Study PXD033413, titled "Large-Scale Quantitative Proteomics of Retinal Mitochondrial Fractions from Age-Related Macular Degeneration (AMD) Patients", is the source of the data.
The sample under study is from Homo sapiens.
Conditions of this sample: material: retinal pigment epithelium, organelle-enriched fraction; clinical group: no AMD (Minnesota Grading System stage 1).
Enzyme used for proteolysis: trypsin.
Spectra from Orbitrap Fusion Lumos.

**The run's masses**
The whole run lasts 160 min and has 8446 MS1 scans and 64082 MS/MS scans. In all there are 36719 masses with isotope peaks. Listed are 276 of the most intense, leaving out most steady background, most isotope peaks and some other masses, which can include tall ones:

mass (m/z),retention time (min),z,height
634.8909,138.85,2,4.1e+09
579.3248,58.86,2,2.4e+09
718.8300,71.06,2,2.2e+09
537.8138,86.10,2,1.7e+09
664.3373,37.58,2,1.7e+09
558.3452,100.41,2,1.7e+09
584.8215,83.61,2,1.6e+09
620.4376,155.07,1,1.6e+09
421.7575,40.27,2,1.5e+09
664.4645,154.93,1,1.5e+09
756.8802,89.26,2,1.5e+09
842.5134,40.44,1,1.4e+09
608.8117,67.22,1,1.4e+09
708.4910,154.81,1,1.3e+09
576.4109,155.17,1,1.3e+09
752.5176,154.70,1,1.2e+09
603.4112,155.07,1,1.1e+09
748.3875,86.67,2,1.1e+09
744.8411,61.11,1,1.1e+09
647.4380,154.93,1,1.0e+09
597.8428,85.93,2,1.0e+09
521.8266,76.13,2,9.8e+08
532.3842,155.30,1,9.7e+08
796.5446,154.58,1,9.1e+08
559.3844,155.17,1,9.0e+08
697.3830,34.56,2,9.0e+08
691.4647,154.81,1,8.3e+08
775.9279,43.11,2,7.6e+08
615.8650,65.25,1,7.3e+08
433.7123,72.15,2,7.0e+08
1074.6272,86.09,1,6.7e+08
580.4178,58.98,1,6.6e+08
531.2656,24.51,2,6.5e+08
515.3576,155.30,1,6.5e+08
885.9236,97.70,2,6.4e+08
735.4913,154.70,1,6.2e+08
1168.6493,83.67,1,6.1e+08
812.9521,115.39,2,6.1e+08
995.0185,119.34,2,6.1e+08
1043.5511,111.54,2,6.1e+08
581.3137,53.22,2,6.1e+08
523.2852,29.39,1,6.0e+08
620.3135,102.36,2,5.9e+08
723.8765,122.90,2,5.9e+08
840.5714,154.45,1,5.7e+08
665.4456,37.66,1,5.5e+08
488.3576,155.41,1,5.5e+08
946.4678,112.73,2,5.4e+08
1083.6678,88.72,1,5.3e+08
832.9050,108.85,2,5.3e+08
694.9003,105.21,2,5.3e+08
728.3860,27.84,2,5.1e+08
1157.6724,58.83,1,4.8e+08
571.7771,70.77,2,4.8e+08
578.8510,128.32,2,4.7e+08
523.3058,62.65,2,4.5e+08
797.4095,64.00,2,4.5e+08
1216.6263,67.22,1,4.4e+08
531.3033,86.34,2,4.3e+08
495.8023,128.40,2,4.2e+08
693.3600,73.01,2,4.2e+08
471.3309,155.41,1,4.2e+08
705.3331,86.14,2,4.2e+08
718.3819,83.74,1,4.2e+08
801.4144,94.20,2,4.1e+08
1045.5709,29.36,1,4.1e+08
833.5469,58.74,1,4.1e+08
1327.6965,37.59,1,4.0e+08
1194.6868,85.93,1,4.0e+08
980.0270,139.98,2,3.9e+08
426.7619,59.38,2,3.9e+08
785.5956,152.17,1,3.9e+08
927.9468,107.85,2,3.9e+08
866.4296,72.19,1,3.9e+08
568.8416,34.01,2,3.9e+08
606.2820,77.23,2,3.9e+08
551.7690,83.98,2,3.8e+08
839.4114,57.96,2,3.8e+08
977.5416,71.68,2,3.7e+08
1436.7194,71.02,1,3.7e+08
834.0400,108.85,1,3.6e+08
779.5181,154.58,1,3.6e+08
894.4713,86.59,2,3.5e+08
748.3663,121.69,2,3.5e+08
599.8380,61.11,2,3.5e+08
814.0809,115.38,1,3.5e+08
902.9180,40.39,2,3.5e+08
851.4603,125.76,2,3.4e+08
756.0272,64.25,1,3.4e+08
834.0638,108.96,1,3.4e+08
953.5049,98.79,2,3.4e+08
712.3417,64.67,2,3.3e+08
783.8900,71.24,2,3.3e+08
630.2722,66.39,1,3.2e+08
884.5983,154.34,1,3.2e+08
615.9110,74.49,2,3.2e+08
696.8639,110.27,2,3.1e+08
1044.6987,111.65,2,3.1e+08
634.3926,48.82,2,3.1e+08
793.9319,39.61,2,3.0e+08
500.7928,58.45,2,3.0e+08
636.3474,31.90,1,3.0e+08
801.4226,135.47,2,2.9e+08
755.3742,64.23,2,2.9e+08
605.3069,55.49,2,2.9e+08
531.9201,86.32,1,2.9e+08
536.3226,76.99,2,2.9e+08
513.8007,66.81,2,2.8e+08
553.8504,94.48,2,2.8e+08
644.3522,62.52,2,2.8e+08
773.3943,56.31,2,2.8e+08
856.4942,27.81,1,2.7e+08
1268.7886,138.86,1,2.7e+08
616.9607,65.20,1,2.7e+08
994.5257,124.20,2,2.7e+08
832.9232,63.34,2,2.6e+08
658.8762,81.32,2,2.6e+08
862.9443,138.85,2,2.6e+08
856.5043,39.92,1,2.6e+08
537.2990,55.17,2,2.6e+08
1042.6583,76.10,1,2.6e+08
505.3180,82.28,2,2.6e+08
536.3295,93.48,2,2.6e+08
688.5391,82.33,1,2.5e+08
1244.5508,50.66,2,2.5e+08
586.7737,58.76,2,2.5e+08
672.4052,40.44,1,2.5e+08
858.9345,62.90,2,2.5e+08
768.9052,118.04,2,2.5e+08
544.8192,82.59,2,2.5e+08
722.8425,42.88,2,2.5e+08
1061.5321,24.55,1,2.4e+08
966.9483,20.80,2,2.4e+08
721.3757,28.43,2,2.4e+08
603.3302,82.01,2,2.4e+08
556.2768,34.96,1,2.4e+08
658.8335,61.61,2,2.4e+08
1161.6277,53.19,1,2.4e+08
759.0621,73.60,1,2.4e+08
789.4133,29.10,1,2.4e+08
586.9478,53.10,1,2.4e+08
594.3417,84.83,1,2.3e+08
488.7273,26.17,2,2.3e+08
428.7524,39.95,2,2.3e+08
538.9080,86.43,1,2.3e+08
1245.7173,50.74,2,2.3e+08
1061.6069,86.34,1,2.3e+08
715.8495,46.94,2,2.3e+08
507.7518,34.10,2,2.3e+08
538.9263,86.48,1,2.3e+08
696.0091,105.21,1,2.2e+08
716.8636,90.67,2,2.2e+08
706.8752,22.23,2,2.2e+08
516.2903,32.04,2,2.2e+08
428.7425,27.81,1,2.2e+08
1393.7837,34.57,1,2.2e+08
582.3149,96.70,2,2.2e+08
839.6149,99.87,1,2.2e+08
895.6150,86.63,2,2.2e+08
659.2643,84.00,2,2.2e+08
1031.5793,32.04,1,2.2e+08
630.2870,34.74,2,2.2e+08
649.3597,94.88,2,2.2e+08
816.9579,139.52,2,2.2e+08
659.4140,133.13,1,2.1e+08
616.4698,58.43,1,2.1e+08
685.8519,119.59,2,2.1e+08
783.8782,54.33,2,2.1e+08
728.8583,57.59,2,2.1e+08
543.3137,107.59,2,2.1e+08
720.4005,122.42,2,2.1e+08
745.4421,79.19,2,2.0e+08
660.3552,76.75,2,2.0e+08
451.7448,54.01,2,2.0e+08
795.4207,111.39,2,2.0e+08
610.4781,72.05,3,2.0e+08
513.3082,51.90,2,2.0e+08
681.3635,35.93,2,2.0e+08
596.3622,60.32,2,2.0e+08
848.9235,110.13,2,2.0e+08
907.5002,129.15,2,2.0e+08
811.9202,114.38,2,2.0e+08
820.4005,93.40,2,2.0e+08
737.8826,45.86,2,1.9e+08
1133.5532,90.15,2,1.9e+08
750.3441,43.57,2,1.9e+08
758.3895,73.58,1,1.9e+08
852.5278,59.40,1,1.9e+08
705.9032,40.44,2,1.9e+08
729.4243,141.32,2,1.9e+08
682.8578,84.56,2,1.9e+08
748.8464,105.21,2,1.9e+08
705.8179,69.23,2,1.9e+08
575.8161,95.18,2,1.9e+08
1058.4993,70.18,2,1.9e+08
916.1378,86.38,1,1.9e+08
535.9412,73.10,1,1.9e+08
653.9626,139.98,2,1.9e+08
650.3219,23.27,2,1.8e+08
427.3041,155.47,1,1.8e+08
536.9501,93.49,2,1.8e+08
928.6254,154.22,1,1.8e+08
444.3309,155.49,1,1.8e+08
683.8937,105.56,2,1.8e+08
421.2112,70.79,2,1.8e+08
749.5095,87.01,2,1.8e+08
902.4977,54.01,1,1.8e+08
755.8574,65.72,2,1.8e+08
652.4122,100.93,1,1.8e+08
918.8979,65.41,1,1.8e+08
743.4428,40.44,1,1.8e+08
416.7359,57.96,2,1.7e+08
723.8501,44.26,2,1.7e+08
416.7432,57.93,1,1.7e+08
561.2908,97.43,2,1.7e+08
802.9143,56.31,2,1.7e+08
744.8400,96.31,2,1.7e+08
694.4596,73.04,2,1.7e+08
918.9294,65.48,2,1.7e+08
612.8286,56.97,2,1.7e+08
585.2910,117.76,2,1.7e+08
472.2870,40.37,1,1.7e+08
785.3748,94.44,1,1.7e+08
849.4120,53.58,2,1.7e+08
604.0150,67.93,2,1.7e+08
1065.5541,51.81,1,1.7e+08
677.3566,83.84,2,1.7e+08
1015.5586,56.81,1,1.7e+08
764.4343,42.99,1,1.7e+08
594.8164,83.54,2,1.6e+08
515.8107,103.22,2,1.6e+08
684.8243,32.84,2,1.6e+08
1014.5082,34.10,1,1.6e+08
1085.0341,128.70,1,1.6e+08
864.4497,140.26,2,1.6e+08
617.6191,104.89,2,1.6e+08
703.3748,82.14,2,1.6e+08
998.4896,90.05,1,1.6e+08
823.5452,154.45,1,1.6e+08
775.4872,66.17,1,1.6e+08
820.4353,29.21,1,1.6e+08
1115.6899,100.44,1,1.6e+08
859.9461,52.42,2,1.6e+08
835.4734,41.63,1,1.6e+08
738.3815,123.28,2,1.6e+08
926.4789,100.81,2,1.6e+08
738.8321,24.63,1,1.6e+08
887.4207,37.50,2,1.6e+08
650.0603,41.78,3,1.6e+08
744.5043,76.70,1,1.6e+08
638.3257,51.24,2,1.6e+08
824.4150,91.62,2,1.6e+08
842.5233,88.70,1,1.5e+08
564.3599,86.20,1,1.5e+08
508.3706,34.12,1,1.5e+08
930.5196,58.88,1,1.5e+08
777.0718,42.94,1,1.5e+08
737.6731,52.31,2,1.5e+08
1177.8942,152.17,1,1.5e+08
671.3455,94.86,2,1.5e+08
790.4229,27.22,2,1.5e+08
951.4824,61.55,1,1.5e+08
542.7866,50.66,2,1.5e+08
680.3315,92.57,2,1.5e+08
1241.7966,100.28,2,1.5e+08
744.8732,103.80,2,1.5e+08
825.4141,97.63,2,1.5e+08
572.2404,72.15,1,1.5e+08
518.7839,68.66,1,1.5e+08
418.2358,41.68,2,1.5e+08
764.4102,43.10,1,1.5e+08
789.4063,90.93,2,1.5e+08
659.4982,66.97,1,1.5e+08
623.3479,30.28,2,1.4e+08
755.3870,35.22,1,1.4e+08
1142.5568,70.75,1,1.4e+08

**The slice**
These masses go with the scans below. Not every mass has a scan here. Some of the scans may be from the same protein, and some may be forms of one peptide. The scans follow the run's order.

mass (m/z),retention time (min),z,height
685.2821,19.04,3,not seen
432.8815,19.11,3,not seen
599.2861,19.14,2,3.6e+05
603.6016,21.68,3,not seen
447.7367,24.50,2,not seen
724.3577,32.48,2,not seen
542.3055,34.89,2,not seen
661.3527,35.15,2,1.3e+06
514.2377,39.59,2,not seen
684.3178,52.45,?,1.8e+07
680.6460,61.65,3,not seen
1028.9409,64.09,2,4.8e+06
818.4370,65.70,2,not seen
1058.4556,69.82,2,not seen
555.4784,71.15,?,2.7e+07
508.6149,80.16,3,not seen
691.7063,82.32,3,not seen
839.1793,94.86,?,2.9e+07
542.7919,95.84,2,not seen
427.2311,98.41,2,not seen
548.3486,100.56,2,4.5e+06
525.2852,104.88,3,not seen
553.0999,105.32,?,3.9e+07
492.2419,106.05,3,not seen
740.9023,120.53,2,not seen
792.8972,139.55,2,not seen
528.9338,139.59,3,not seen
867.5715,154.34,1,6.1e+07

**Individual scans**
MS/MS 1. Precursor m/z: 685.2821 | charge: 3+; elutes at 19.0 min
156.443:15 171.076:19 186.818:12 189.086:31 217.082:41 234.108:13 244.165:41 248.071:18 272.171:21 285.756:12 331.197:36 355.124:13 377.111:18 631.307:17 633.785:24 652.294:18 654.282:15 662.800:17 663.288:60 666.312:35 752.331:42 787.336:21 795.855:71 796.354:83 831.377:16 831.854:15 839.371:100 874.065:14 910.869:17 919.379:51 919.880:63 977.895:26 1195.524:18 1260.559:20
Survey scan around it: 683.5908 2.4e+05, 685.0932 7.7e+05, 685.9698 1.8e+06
Explained peaks:
- y17 2+, 839.371
- y16 2+ 13C, 796.354
- y16 2+, 795.855
- y18 2+ 13C, 919.880
- y18 2+, 919.379
- y15 2+, 752.331
- b2, 217.082
- y2, 244.165
- y3, 331.197
- y13 2+, 666.312
- a2, 189.086
- y16-NH3 2+, 787.336
- y12, 1260.559
- b3, 377.111
- internal C[Carbamidomethyl]S, 248.071
- y18-NH3 2+, 910.869
- y6, 631.307
Assignment: TDC[Carbamidomethyl]SSGDASRPSSDNADSPK
ID confidence: 90%
Source protein: Rho guanine nucleotide exchange factor 12 (ARHGEF12, Q9NZN5)

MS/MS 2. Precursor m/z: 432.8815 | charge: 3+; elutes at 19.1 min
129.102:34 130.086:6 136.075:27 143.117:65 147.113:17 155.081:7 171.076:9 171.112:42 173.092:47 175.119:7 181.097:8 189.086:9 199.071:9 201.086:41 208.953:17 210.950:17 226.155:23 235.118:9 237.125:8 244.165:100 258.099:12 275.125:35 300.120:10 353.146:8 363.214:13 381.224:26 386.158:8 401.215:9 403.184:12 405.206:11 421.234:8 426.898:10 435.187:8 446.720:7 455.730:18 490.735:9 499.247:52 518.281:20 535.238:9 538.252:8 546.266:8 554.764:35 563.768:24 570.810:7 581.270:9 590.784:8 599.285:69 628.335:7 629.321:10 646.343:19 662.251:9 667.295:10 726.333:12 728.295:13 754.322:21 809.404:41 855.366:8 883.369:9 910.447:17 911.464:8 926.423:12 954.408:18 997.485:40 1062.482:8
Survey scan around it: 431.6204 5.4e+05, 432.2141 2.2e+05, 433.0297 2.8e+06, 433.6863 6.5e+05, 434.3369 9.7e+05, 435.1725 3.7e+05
Explained peaks:
- y2, 244.165
- y10 2+, 599.285
- a2, 143.117
- y8 2+, 499.247
- internal AE-CO, 173.092
- b2, 171.112
- internal AE, 201.086
- y6, 809.404
- y8, 997.485
- y9-H2O 2+, 554.764
- internal HH, 275.125
- y1-H2O, 129.102
- imm Y, 136.075
- y3, 381.224
- y9 2+, 563.768
- y2-H2O, 226.155
- y4, 518.281
- y5, 646.343
- y7 2+, 455.730
- y7, 910.447
- y1, 147.113
- y3-H2O, 363.214
- internal QHH, 403.184
- y6 2+, 405.206
- y5-NH3, 629.321
- internal ST-H2O, 171.076
- internal ST, 189.086
- internal HP, 235.118
- y8-NH3 2+, 490.735
- y7-H2O 2+, 446.720
- y1-NH3, 130.086
Assignment: VAESTYQHHPK
ID confidence: 99%
Source protein: Protocadherin-18 (PCDH18, Q9HCL0)

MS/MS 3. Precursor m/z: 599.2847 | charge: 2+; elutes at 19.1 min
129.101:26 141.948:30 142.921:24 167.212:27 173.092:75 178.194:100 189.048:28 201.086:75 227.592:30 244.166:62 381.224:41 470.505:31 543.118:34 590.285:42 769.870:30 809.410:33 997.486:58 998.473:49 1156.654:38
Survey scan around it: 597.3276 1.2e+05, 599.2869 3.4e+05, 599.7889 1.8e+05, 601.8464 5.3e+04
Compared with scan 2, the neutral mass is about 99.07 Da lighter. The peaks in common include scan 2's y2, y3, y6 and y8.
Explained peaks:
- a2, 173.092
- b2, 201.086
- y2, 244.166
- y8, 997.486
- precursor-H2O 2+, 590.285
- y3, 381.224
- y6, 809.410
- y1-H2O, 129.101
Assignment: AESTYQHHPK
ID confidence: 85%
Source protein: Protocadherin-18 (PCDH18, Q9HCL0)

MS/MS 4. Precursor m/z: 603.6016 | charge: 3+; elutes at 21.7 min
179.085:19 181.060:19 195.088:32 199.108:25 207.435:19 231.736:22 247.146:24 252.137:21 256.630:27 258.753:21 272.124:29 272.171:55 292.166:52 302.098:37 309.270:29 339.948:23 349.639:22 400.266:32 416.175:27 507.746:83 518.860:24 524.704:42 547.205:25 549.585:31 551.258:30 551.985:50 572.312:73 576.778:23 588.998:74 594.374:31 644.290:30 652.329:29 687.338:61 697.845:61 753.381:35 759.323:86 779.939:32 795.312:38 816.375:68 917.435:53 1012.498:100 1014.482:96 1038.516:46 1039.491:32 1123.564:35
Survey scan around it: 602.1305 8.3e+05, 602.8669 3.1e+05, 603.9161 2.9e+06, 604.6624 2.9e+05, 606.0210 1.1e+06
Explained peaks:
- y9, 1014.482
- y14 2+, 759.323
- y9 2+, 507.746
- y5, 572.312
- y7, 816.375
- y6, 687.338
- y2, 272.171
- y8, 917.435
- b2, 292.166
- b7, 795.312
- internal DDA, 302.098
- y3, 400.266
- y10 2+, 551.258
- y12 2+, 644.290
- internal DGDK, 416.175
- internal PT, 199.108
Assignment: YKDDADSPTEDGDKPR
ID confidence: 99%
Source protein: E3 ubiquitin-protein ligase MGRN1 (MGRN1, O60291)

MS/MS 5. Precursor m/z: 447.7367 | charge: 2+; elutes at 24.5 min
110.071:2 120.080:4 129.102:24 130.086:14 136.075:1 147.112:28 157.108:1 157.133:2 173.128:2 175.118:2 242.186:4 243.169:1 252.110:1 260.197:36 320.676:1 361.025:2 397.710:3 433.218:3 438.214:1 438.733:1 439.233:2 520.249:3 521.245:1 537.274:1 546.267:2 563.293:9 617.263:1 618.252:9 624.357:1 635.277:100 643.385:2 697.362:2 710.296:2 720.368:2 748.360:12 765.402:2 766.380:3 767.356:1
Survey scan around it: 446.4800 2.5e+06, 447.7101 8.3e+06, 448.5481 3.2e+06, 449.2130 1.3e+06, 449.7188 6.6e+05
Explained peaks:
- b5, 635.277
- y2, 260.197
- y1, 147.112
- y1-H2O, 129.102
- y1-NH3, 130.086
- b6, 748.360
- b5-NH3, 618.252
- y2-H2O, 242.186
- imm F, 120.080
- b3, 433.218
- b4, 520.249
- a6, 720.368
- b5-H2O, 617.263
- precursor-H2O 2+, 438.733
- y2-NH3, 243.169
Assignment: RFESDLK
ID confidence: 99%
Source protein: Sodium- and chloride-dependent transporter XTRP3 (SLC6A20, Q9NP91)

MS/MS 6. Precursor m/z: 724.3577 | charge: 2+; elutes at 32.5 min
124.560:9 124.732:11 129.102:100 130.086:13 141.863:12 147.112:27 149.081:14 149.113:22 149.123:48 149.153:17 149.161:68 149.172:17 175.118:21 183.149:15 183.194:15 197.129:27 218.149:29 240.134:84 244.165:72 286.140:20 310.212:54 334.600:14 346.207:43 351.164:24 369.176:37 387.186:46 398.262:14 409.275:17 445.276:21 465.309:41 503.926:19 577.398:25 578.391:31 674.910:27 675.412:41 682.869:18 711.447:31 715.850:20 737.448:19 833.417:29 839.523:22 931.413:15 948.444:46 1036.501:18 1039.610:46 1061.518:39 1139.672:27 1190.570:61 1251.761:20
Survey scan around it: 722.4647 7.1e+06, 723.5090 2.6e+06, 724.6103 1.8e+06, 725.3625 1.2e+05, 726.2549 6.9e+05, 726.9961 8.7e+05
Explained peaks:
- y1-H2O, 129.102
- b2-H2O, 240.134
- y10, 1190.570
- y8, 948.444
- b3, 387.186
- y3, 346.207
- y9, 1061.518
- b3-H2O, 369.176
- y2, 218.149
- y7, 833.417
- y1, 147.112
- y4, 445.276
- precursor-NH3 2+, 715.850
- y8-NH3, 931.413
- y1-NH3, 130.086
Assignment: EKEIDDC[Carbamidomethyl]LVQAK
ID confidence: 99%
Source protein: Receptor expression-enhancing protein 1 (REEP1, Q9H902)

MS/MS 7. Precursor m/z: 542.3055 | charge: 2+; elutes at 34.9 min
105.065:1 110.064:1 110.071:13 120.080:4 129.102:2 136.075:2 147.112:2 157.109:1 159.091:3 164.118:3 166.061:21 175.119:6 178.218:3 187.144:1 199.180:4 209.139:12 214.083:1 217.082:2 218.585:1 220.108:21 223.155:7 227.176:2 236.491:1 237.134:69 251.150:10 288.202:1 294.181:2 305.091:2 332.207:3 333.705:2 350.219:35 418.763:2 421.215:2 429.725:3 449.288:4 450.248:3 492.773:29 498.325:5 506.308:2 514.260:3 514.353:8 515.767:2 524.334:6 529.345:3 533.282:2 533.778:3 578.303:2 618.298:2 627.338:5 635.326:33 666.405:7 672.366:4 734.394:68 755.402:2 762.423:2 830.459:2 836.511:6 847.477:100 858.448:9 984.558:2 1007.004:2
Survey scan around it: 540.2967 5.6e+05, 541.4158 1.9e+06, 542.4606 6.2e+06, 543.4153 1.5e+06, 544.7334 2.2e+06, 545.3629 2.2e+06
Explained peaks:
- y8, 847.477
- b2, 237.134
- y7, 734.394
- b3, 350.219
- y6, 635.326
- y9 2+, 492.773
- imm H, 110.071
- a2, 209.139
- internal HL, 251.150
- internal HL-CO, 223.155
- y1, 175.119
- imm F, 120.080
- b4, 449.288
- y4, 450.248
- b3-H2O, 332.207
- y5, 578.303
- y8-NH3, 830.459
- b5, 506.308
- y6-NH3, 618.298
- b8, 762.423
- y1-H2O, 157.109
Assignment: VHLVGQGAFR
ID confidence: 99%
Source protein: GH3 domain-containing protein (GHDC, Q8N2G8)

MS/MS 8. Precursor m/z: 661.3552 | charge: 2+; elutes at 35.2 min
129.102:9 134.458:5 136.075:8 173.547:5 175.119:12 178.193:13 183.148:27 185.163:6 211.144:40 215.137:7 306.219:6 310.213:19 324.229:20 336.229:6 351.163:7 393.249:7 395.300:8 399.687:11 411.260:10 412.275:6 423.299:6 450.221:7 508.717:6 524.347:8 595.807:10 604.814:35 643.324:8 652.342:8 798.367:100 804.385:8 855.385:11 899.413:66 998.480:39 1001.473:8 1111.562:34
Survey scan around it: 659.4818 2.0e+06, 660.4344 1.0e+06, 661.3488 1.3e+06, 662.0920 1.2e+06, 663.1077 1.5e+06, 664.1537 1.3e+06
Explained peaks:
- y6, 798.367
- y7, 899.413
- b2, 211.144
- y8, 998.480
- y10 2+, 604.814
- y9, 1111.562
- a2, 183.148
- b3, 324.229
- internal PLV, 310.213
- y1, 175.119
- y6 2+, 399.687
- internal PLVT, 411.260
- y10-H2O 2+, 595.807
- a4, 395.300
- precursor-H2O 2+, 652.342
- b5, 524.347
- y5 2+, 351.163
- b3-H2O, 306.219
- b4, 423.299
Assignment: LPLVTPHTQC[Carbamidomethyl]R
ID confidence: 99%
Source protein: 26S proteasome regulatory subunit 4 (PSMC1, P62191)

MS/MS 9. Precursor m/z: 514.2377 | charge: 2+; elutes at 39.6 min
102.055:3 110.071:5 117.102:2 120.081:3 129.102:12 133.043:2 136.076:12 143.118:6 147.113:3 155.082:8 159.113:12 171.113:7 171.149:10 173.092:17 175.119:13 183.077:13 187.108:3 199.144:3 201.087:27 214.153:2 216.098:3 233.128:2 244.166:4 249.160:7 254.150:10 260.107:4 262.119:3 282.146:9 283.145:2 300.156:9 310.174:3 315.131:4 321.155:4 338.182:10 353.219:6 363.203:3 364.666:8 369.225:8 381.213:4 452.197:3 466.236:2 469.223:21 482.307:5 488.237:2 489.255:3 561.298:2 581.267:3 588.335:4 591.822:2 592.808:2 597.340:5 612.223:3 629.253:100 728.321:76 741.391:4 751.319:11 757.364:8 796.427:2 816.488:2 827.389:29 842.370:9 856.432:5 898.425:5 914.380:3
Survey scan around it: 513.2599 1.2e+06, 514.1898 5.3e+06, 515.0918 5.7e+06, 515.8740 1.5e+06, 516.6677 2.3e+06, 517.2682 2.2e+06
Explained peaks:
- y4, 629.253
- y5, 728.321
- y6, 827.389
- b2, 201.087
- y3, 469.223
- a2, 173.092
- b2-H2O, 183.077
- y1, 175.119
- imm Y, 136.076
- internal VV-CO, 171.149
- y2, 338.182
- b3-H2O, 282.146
- b3, 300.156
- y5 2+, 364.666
- internal AV, 171.113
- internal AV-CO, 143.118
- y7, 898.425
- y4 2+, 315.131
- y2-NH3, 321.155
- b4-H2O, 381.213
- internal VC[Carbamidomethyl], 260.107
- y4-NH3, 612.223
- a1, 102.055
- internal VV, 199.144
- y3-NH3, 452.197
- imm C(cam), 133.043
Assignment: EAVVC[Carbamidomethyl]MYR
ID confidence: 99%
Source protein: Retinol dehydrogenase 10 (RDH10, Q8IZV5)

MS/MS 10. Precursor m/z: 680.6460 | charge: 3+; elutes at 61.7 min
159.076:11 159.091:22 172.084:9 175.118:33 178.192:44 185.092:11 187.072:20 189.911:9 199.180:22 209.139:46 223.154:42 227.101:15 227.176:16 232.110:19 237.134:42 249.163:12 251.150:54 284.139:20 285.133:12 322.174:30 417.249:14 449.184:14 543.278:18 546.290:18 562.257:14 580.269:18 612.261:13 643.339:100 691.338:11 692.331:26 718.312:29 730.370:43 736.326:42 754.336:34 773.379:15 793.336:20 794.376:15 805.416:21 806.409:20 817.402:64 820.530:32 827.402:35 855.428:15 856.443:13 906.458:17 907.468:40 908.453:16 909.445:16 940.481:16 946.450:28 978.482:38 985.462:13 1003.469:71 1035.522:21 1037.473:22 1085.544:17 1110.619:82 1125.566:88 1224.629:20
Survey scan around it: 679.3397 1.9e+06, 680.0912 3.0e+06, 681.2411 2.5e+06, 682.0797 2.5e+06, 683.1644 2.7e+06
Explained peaks:
- y5, 643.339
- y9, 1003.469
- y7, 817.402
- y6, 730.370
- b7-H2O, 736.326
- b7, 754.336
- y1, 175.118
- y5 2+, 322.174
- y8, 946.450
- b9, 1037.473
- imm W, 159.091
- y4, 546.290
- b5, 580.269
- b5-H2O, 562.257
- y3, 417.249
- b4-H2O, 449.184
- y9-H2O, 985.462
- b11 2+, 612.261
Assignment: EAEHLSSPWGESSPEELR
ID confidence: 99%
Source protein: GATOR2 complex protein WDR59 (WDR59, Q6PJI9)
Likely co-fragmented peptide: HVFAIFNTEQR (2+, m/z 681.35): b2 237.134, y6 794.376, y7 907.468, y9 1125.566, y10 1224.629

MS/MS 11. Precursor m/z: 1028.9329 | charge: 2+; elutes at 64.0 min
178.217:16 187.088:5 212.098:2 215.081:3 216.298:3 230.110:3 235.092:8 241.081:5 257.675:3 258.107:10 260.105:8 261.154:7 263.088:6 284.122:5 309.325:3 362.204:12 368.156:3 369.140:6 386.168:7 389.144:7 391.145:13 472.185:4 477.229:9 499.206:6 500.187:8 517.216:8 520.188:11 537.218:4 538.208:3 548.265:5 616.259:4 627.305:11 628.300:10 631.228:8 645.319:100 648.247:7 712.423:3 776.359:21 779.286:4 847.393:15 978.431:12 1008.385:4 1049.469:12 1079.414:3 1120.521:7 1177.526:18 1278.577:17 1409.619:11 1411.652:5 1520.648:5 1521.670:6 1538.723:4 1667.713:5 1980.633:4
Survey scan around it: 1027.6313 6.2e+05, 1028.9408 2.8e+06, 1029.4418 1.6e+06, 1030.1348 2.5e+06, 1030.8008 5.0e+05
Explained peaks:
- y6, 645.319
- y7, 776.359
- y12, 1177.526
- y13, 1278.577
- y8, 847.393
- b3, 391.145
- y10, 1049.469
- y3, 362.204
- y9, 978.431
- b4, 520.188
- y14, 1409.619
- y6-H2O, 627.305
- internal QE, 258.107
- y6-NH3, 628.300
- y4, 477.229
- b5-NH3, 631.228
- a2, 235.092
- internal MQ, 260.105
- internal QEQ, 386.168
- y2, 261.154
- b5, 648.247
- internal MQE, 389.144
- y11, 1120.521
- b2, 263.088
- internal PAD, 284.122
- y5, 548.265
- y15-NH3, 1520.648
- b6, 779.286
- b9, 1008.385
- b10, 1079.414
- internal QEQ-H2O, 368.156
Assignment: MMQEQMTGAAMAMPADTNK
ID confidence: 99%
Source protein: ER membrane protein complex subunit 3 (EMC3, Q9P0I2)

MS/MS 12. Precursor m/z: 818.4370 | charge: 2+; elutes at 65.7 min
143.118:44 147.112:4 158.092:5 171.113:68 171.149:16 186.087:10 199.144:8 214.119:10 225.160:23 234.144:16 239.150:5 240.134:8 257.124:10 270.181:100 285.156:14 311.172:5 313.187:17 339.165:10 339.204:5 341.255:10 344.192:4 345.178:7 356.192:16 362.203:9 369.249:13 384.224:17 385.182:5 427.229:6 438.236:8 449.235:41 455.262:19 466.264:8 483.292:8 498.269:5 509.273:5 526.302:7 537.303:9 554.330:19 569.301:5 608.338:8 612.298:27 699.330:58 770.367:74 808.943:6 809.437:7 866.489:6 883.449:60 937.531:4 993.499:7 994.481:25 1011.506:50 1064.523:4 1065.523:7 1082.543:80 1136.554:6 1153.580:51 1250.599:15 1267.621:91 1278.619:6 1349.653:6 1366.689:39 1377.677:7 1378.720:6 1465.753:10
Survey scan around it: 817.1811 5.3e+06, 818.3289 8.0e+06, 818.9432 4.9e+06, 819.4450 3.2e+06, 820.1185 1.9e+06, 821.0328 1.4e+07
Explained peaks:
- b3, 270.181
- y12, 1267.621
- y10, 1082.543
- y7, 770.367
- b2, 171.113
- y8, 883.449
- y6, 699.330
- y11, 1153.580
- y9, 1011.506
- a2, 143.118
- y4, 449.235
- y13, 1366.689
- y5, 612.298
- y9-NH3, 994.481
- b6, 554.330
- internal VVNA, 384.224
- internal VVN, 313.187
- y2, 234.144
- internal VNAA, 356.192
- internal VV-CO, 171.149
- y12-NH3, 1250.599
- internal VNA, 285.156
- b4, 369.249
- a4, 341.255
- internal VN, 214.119
- internal NAA, 257.124
- y14, 1465.753
- internal NA, 186.087
- y3, 362.203
- b6-NH3, 537.303
- internal VV, 199.144
- b5-NH3, 466.264
- b5, 483.292
- b7-NH3, 608.338
- precursor-H2O 2+, 809.437
- y10-NH3, 1065.523
- y9-H2O, 993.499
- y3-NH3, 345.178
- y11-NH3, 1136.554
- internal NAAQ, 385.182
- internal NA-CO, 158.092
- y3-H2O, 344.192
- y1, 147.112
Assignment: AVVVNAAQLASYSQSK
ID confidence: 99%
Source protein: Mitochondrial 2-oxoglutarate/malate carrier protein (SLC25A11, Q02978)

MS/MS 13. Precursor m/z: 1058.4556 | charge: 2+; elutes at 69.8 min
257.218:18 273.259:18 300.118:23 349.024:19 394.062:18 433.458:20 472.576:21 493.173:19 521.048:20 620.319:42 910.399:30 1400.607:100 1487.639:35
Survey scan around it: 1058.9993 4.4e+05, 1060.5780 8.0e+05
Explained peaks:
- y12, 1400.607
- y13, 1487.639
- y8, 910.399
- internal PDS, 300.118
Assignment: DTPDSLSPETYGNFDSQSR
ID confidence: 60%
Source protein: Protein Hook homolog 2 (HOOK2, Q96ED9), if the peptide is right

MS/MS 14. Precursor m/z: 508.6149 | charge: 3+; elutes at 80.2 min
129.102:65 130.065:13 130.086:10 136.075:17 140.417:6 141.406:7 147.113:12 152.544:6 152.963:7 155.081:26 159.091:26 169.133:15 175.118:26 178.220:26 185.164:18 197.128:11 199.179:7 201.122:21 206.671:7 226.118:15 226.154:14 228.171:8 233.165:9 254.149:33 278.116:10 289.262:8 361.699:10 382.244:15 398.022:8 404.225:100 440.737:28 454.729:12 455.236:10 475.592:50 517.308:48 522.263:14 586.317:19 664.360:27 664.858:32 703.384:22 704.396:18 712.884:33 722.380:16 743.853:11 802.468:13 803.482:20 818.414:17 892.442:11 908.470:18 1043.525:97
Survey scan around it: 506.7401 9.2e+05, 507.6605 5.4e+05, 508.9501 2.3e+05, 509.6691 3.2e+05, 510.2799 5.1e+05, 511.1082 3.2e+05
Explained peaks:
- y4, 404.225
- y9, 1043.525
- y13 3+, 475.592
- y5, 517.308
- b3, 254.149
- y13 2+, 712.884
- y12 2+ 13C, 664.858
- y12 2+, 664.360
- y1, 175.118
- imm W, 159.091
- internal PG, 155.081
- y6, 703.384
- internal IS, 201.122
- y10 2+, 586.317
- y7, 818.414
- internal PQ, 226.118
- a2, 169.133
- internal PGVK, 382.244
- a3, 226.154
- y9 2+, 522.263
- b2, 197.128
- internal VK, 228.171
Assignment: VPGVKPQDWISAAR
ID confidence: 99%
Source protein: Endoplasmic reticulum membrane protein complex subunit 7 (EMC7, Q9NPA0)

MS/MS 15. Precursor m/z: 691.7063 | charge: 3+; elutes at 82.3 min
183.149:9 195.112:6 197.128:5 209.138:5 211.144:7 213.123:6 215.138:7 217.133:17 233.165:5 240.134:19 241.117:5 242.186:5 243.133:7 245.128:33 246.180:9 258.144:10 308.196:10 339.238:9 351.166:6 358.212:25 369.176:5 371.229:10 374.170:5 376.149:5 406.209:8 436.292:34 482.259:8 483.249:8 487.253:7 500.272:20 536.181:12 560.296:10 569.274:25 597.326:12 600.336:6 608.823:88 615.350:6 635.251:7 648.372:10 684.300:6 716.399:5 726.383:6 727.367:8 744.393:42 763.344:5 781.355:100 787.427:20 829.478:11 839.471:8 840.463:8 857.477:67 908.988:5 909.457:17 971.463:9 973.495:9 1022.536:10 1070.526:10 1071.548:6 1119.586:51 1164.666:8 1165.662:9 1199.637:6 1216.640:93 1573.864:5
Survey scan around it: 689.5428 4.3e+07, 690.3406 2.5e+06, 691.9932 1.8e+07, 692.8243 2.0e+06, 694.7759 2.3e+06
Explained peaks:
- y6, 781.355
- y10, 1216.640
- y10 2+, 608.823
- b7, 857.477
- y9, 1119.586
- b6, 744.393
- internal PPLK, 436.292
- internal PF, 245.128
- y4, 569.274
- internal PFL, 358.212
- y13 2+, 787.427
- b4, 500.272
- b2-H2O, 240.134
- y7, 909.457
- internal PF-CO, 217.133
- internal PDYC[Carbamidomethyl], 536.181
- b5, 597.326
- a7, 829.478
- internal LPP, 308.196
- y9 2+, 560.296
- y8, 1022.536
- internal PPLKPD, 648.372
- b3, 371.229
- b2, 258.144
- internal PLK, 339.238
- y2, 246.180
- b10 13C, 1165.662
- internal LP-CO, 183.149
- y3, 406.209
- b4-NH3, 483.249
- b7-H2O, 839.471
- b10, 1164.666
- b6-NH3, 727.367
- b4-H2O, 482.259
- internal PDYC[Carbamidomethyl]V, 635.251
- internal EI, 243.133
- internal EI-CO, 215.138
- internal IEPF, 487.253
- internal LP, 211.144
- b6-H2O, 726.383
- y5, 684.300
- internal PP, 195.112
- b2-NH3, 241.117
- internal EPF, 374.170
- a6, 716.399
- internal PDY, 376.149
- internal LK, 242.186
- y6-H2O, 763.344
Assignment: KEIEPFLPPLKPDYC[Carbamidomethyl]VK
ID confidence: 99%
Source protein: Retinol dehydrogenase 10 (RDH10, Q8IZV5)

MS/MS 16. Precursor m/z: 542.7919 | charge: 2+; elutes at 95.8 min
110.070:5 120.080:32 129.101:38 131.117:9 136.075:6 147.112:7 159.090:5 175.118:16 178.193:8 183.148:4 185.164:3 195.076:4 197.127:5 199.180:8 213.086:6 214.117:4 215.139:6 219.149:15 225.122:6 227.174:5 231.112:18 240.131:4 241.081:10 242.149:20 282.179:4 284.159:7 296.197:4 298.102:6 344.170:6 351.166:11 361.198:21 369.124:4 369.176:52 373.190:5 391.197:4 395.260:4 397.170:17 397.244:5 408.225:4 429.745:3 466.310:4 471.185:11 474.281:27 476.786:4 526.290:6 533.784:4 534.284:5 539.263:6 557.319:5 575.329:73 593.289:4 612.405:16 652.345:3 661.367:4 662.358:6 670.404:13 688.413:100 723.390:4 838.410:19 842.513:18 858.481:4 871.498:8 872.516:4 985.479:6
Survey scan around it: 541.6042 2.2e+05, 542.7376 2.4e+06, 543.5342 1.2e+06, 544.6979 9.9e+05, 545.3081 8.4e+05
Explained peaks:
- y5, 688.413
- y4, 575.329
- a4, 369.176
- y3, 474.281
- y2, 361.198
- b4, 397.170
- y1, 175.118
- y5-H2O, 670.404
- b2, 241.081
- a2, 213.086
- internal LT, 215.139
- y2-NH3, 344.170
- b3, 298.102
- y4-H2O, 557.319
- internal LT-H2O, 197.127
- imm W, 159.090
- precursor-H2O 2+ 13C, 534.284
- precursor-H2O 2+, 533.784
- b6-H2O, 593.289
Assignment: [Glu->pyro-Glu]-EEGVLTLWR
ID confidence: 75%
Source protein: Mitochondrial 2-oxoglutarate/malate carrier protein (SLC25A11, Q02978), if the peptide is right

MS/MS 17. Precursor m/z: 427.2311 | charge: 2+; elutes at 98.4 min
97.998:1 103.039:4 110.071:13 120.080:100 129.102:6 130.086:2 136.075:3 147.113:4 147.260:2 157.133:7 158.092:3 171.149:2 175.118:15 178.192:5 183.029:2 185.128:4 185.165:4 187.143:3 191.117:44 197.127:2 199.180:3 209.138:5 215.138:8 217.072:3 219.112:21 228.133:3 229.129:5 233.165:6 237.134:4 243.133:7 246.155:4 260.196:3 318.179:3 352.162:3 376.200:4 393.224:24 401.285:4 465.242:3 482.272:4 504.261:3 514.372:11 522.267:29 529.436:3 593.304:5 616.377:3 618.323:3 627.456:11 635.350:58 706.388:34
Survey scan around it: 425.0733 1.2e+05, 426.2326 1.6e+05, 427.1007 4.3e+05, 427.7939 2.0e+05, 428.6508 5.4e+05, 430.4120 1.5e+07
Explained peaks:
- imm F, 120.080
- y5, 635.350
- a2, 191.117
- y6, 706.388
- y4, 522.267
- y3, 393.224
- b2, 219.112
- y1, 175.118
- internal LE-CO, 215.138
- internal LE, 243.133
- internal AL-CO, 157.133
- y2-NH3, 229.129
- y3-NH3, 376.200
- internal AL, 185.128
- y2, 246.155
- y4-H2O, 504.261
- y5-NH3, 618.323
- y5 2+, 318.179
- y1-NH3, 158.092
Assignment: FALEFAR
ID confidence: 99%
Source protein: Retinol dehydrogenase 10 (RDH10, Q8IZV5)

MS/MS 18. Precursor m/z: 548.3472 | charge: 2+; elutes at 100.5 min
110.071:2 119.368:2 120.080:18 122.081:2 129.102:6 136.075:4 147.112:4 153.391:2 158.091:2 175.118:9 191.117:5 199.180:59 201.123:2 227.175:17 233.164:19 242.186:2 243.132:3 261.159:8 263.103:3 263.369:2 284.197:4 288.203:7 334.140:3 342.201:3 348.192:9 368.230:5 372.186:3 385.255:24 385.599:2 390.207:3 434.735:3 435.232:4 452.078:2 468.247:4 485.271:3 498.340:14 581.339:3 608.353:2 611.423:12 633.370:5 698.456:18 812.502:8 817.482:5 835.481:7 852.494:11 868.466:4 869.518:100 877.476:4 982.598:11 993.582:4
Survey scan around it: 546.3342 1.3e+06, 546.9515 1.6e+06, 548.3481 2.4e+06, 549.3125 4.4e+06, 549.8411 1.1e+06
Explained peaks:
- y8, 869.518
- a2, 199.180
- y3, 385.255
- y6, 698.456
- b2, 227.175
- y4, 498.340
- y5, 611.423
- y8-NH3, 852.494
- y9, 982.598
- y1, 175.118
- y7, 812.502
- y2, 288.203
- y3-NH3, 368.230
- b5-NH3, 468.247
- b3, 284.197
- internal LGNS, 372.186
- b5, 485.271
- internal SL, 201.123
- y1-NH3, 158.091
Assignment: LLGNSLLPIR
ID confidence: 99%
Source protein: Tyrosine-protein kinase transmembrane receptor ROR2 (ROR2, Q01974)

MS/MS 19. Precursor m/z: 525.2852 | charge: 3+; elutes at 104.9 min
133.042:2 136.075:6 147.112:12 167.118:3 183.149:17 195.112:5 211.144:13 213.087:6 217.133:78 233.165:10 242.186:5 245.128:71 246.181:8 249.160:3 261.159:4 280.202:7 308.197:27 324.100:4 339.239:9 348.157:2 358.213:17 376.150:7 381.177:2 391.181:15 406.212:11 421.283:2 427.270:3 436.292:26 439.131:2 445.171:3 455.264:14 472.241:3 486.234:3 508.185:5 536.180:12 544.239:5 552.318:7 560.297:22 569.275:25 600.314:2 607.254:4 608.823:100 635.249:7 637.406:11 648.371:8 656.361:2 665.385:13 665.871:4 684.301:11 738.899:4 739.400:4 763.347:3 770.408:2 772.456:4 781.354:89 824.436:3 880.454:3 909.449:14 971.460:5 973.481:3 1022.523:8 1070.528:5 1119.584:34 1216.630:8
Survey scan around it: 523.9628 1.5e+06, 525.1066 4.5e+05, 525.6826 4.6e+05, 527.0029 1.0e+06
Compared with scan 15, this peptide measures about 499.26 Da lighter. Recurring here: scan 15's y4, y5, y6, y7, y9, y9 2+, y10 and y10 2+. Shifted by that mass: that scan's b6 to 245.128 (b2 here), b7 to 358.213 (b3 here).
Explained peaks:
- y10 2+, 608.823
- y6, 781.354
- a2, 217.133
- b2, 245.128
- y9, 1119.584
- internal LPP, 308.197
- internal PPLK, 436.292
- y4, 569.275
- y9 2+, 560.297
- b3, 358.213
- internal LP-CO, 183.149
- y6 2+, 391.181
- y7, 909.449
- b4, 455.264
- internal LP, 211.144
- internal PDYC[Carbamidomethyl], 536.180
- y1, 147.112
- y5, 684.301
- y3, 406.212
- internal FL-CO, 233.165
- internal PLK, 339.239
- y2, 246.181
- y10, 1216.630
- internal PPLKPD, 648.371
- internal PDY, 376.150
- b5, 552.318
- internal PDYC[Carbamidomethyl]V, 635.249
- imm Y, 136.075
- internal PD, 213.087
- internal LK, 242.186
- internal PP, 195.112
- y12 2+ 13C, 739.400
- y12 2+, 738.899
- internal YC[Carbamidomethyl], 324.100
- internal FL, 261.159
- y6-H2O, 763.347
- a4, 427.270
- internal PP-CO, 167.118
- y11-H2O 2+, 656.361
- internal DYC[Carbamidomethyl], 439.131
- internal LPPL, 421.283
- imm C(cam), 133.042
- y10-NH3 2+, 600.314
Assignment: PFLPPLKPDYC[Carbamidomethyl]VK
ID confidence: 99%
Source protein: Retinol dehydrogenase 10 (RDH10, Q8IZV5)

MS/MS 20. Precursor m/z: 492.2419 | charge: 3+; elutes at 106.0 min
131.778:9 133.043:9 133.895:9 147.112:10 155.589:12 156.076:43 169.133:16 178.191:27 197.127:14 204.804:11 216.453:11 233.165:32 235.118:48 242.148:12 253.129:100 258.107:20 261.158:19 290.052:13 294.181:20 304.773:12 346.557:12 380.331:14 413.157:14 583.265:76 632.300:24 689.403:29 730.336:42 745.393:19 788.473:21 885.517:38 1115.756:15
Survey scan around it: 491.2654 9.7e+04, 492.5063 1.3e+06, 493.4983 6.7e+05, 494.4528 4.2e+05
Explained peaks:
- y2, 253.129
- y5, 583.265
- y2-H2O, 235.118
- y1, 156.076
- y6, 730.336
- a2, 233.165
- b5, 632.300
- internal QE, 258.107
- b6, 745.393
- b2, 261.158
- y3, 413.157
- internal IQ, 242.148
- imm C(cam), 133.043
Assignment: FIQENIFGIC[Carbamidomethyl]PH
ID confidence: 99%
Source protein: Protein disulfide-isomerase A3 (PDIA3, P30101)

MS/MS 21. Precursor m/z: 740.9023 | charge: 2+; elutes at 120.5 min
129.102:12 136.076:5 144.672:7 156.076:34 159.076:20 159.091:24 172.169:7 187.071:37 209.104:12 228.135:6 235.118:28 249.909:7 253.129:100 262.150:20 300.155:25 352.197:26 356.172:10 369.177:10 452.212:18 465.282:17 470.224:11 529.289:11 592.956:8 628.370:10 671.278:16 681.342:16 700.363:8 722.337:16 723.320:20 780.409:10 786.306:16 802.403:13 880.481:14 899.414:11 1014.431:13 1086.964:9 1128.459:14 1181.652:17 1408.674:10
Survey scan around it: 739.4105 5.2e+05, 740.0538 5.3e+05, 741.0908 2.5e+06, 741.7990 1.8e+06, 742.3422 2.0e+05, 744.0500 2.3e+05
Explained peaks:
- y2, 253.129
- b2, 187.071
- y1, 156.076
- y2-H2O, 235.118
- y3, 352.197
- b3, 300.155
- a2, 159.076
- y4, 465.282
- y11, 1181.652
- y8, 880.481
- b5-H2O, 470.224
- b4-H2O, 369.177
Assignment: DALSTLTNTVIVPH
ID confidence: 99%
Source protein: Plakophilin-4 (PKP4, Q99569)

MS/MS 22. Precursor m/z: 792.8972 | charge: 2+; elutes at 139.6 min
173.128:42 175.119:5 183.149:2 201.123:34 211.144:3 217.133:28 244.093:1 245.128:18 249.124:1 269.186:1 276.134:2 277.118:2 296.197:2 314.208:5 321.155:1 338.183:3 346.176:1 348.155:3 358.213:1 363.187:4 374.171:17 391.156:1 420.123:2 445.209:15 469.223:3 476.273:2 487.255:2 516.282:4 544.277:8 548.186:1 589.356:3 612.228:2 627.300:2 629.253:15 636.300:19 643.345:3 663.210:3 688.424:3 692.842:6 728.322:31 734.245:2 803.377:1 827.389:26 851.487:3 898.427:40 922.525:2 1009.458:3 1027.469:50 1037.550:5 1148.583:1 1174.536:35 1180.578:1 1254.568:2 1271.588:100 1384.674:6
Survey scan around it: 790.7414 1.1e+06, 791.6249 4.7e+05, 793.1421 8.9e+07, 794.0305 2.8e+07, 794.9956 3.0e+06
Against scan 9, this peptide measures about 557.32 Da heavier. Shared peaks include scan 9's y1, y2, y3, y4, y5, y6 and y7.
Explained peaks:
- y10, 1271.588
- y8, 1027.469
- a2, 173.128
- y7, 898.427
- y9, 1174.536
- b2, 201.123
- y5, 728.322
- internal PF-CO, 217.133
- y6, 827.389
- y10 2+, 636.300
- internal PF, 245.128
- internal PFE, 374.171
- y4, 629.253
- internal PFEA, 445.209
- internal PFEAV, 544.277
- y11, 1384.674
- y11 2+, 692.842
- y1, 175.119
- b3, 314.208
- y2, 338.183
- y8-H2O, 1009.458
- internal FEA, 348.155
- y3, 469.223
- internal PFEAVV, 643.345
- internal LP, 211.144
- internal FE, 277.118
- internal LP-CO, 183.149
- y10-NH3, 1254.568
- y4-NH3, 612.228
- b3-H2O, 296.197
- internal LPFE, 487.255
- internal FE-CO, 249.124
- internal LPF, 358.213
- y2-NH3, 321.155
Assignment: SILPFEAVVC[Carbamidomethyl]MYR
ID confidence: 99%
Source protein: Retinol dehydrogenase 10 (RDH10, Q8IZV5)

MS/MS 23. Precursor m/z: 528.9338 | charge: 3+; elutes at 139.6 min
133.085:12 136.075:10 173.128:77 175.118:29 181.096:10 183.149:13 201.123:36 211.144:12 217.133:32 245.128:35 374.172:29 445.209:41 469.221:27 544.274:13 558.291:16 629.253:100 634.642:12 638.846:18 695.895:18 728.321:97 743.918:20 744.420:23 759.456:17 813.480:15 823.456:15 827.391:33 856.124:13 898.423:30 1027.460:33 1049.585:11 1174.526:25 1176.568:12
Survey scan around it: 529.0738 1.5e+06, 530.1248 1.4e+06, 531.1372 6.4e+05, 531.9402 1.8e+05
The same neutral mass as scan 22, in a different charge state and at about the same time. Shared peaks include that scan's y1, y3, y4, y5, y6, y7, y8 and y9.
Explained peaks:
- y4, 629.253
- y5, 728.321
- a2, 173.128
- internal PFEA, 445.209
- b2, 201.123
- internal PF, 245.128
- y6, 827.391
- y8, 1027.460
- internal PF-CO, 217.133
- y7, 898.423
- y1, 175.118
- internal PFE, 374.172
- y3, 469.221
- y9, 1174.526
- internal LP-CO, 183.149
- internal PFEAV, 544.274
- internal LP, 211.144
- imm Y, 136.075
Assignment: SILPFEAVVC[Carbamidomethyl]MYR
ID confidence: 99%
Source protein: Retinol dehydrogenase 10 (RDH10, Q8IZV5)

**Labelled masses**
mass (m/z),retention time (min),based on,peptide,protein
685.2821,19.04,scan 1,TDC[Carbamidomethyl]SSGDASRPSSDNADSPK,ARHGEF12
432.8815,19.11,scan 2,VAESTYQHHPK,PCDH18
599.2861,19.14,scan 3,AESTYQHHPK,PCDH18
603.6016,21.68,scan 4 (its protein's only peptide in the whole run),YKDDADSPTEDGDKPR,MGRN1 (rests on one peptide)
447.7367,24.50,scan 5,RFESDLK,SLC6A20
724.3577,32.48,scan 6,EKEIDDC[Carbamidomethyl]LVQAK,REEP1
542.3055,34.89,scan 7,VHLVGQGAFR,GHDC
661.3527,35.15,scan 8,LPLVTPHTQC[Carbamidomethyl]R,PSMC1
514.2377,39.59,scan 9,EAVVC[Carbamidomethyl]MYR,RDH10
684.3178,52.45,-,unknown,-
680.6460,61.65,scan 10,EAEHLSSPWGESSPEELR,WDR59
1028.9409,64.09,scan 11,MMQEQMTGAAMAMPADTNK,EMC3
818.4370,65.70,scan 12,AVVVNAAQLASYSQSK,SLC25A11
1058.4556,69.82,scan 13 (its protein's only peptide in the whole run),DTPDSLSPETYGNFDSQSR (uncertain),"HOOK2, if the peptide is right (rests on one peptide)"
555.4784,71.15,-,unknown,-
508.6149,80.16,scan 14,VPGVKPQDWISAAR,EMC7
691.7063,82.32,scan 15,KEIEPFLPPLKPDYC[Carbamidomethyl]VK,RDH10
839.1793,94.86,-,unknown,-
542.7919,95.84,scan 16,[Glu->pyro-Glu]-EEGVLTLWR (uncertain),"SLC25A11, if the peptide is right"
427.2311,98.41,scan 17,FALEFAR,RDH10
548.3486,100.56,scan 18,LLGNSLLPIR,ROR2
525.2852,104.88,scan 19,PFLPPLKPDYC[Carbamidomethyl]VK,RDH10
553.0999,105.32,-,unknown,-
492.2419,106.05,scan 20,FIQENIFGIC[Carbamidomethyl]PH,PDIA3
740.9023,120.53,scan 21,DALSTLTNTVIVPH,PKP4
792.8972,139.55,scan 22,SILPFEAVVC[Carbamidomethyl]MYR,RDH10
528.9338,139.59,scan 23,SILPFEAVVC[Carbamidomethyl]MYR,RDH10
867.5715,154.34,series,"probably a PEG-type polymer or detergent, in a series with steps of C2H4O",-

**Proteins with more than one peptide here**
- Scans 2 and 3: 2 peptides of Protocadherin-18 (PCDH18, Q9HCL0). These scans cover residues 738-748 of its 1135 residues.
- Scans 9, 15, 17, 19, 22 and 23: 5 peptides of Retinol dehydrogenase 10 (RDH10, Q8IZV5). These scans cover residues 52-58, 258-274 and 301-313 of its 341 residues.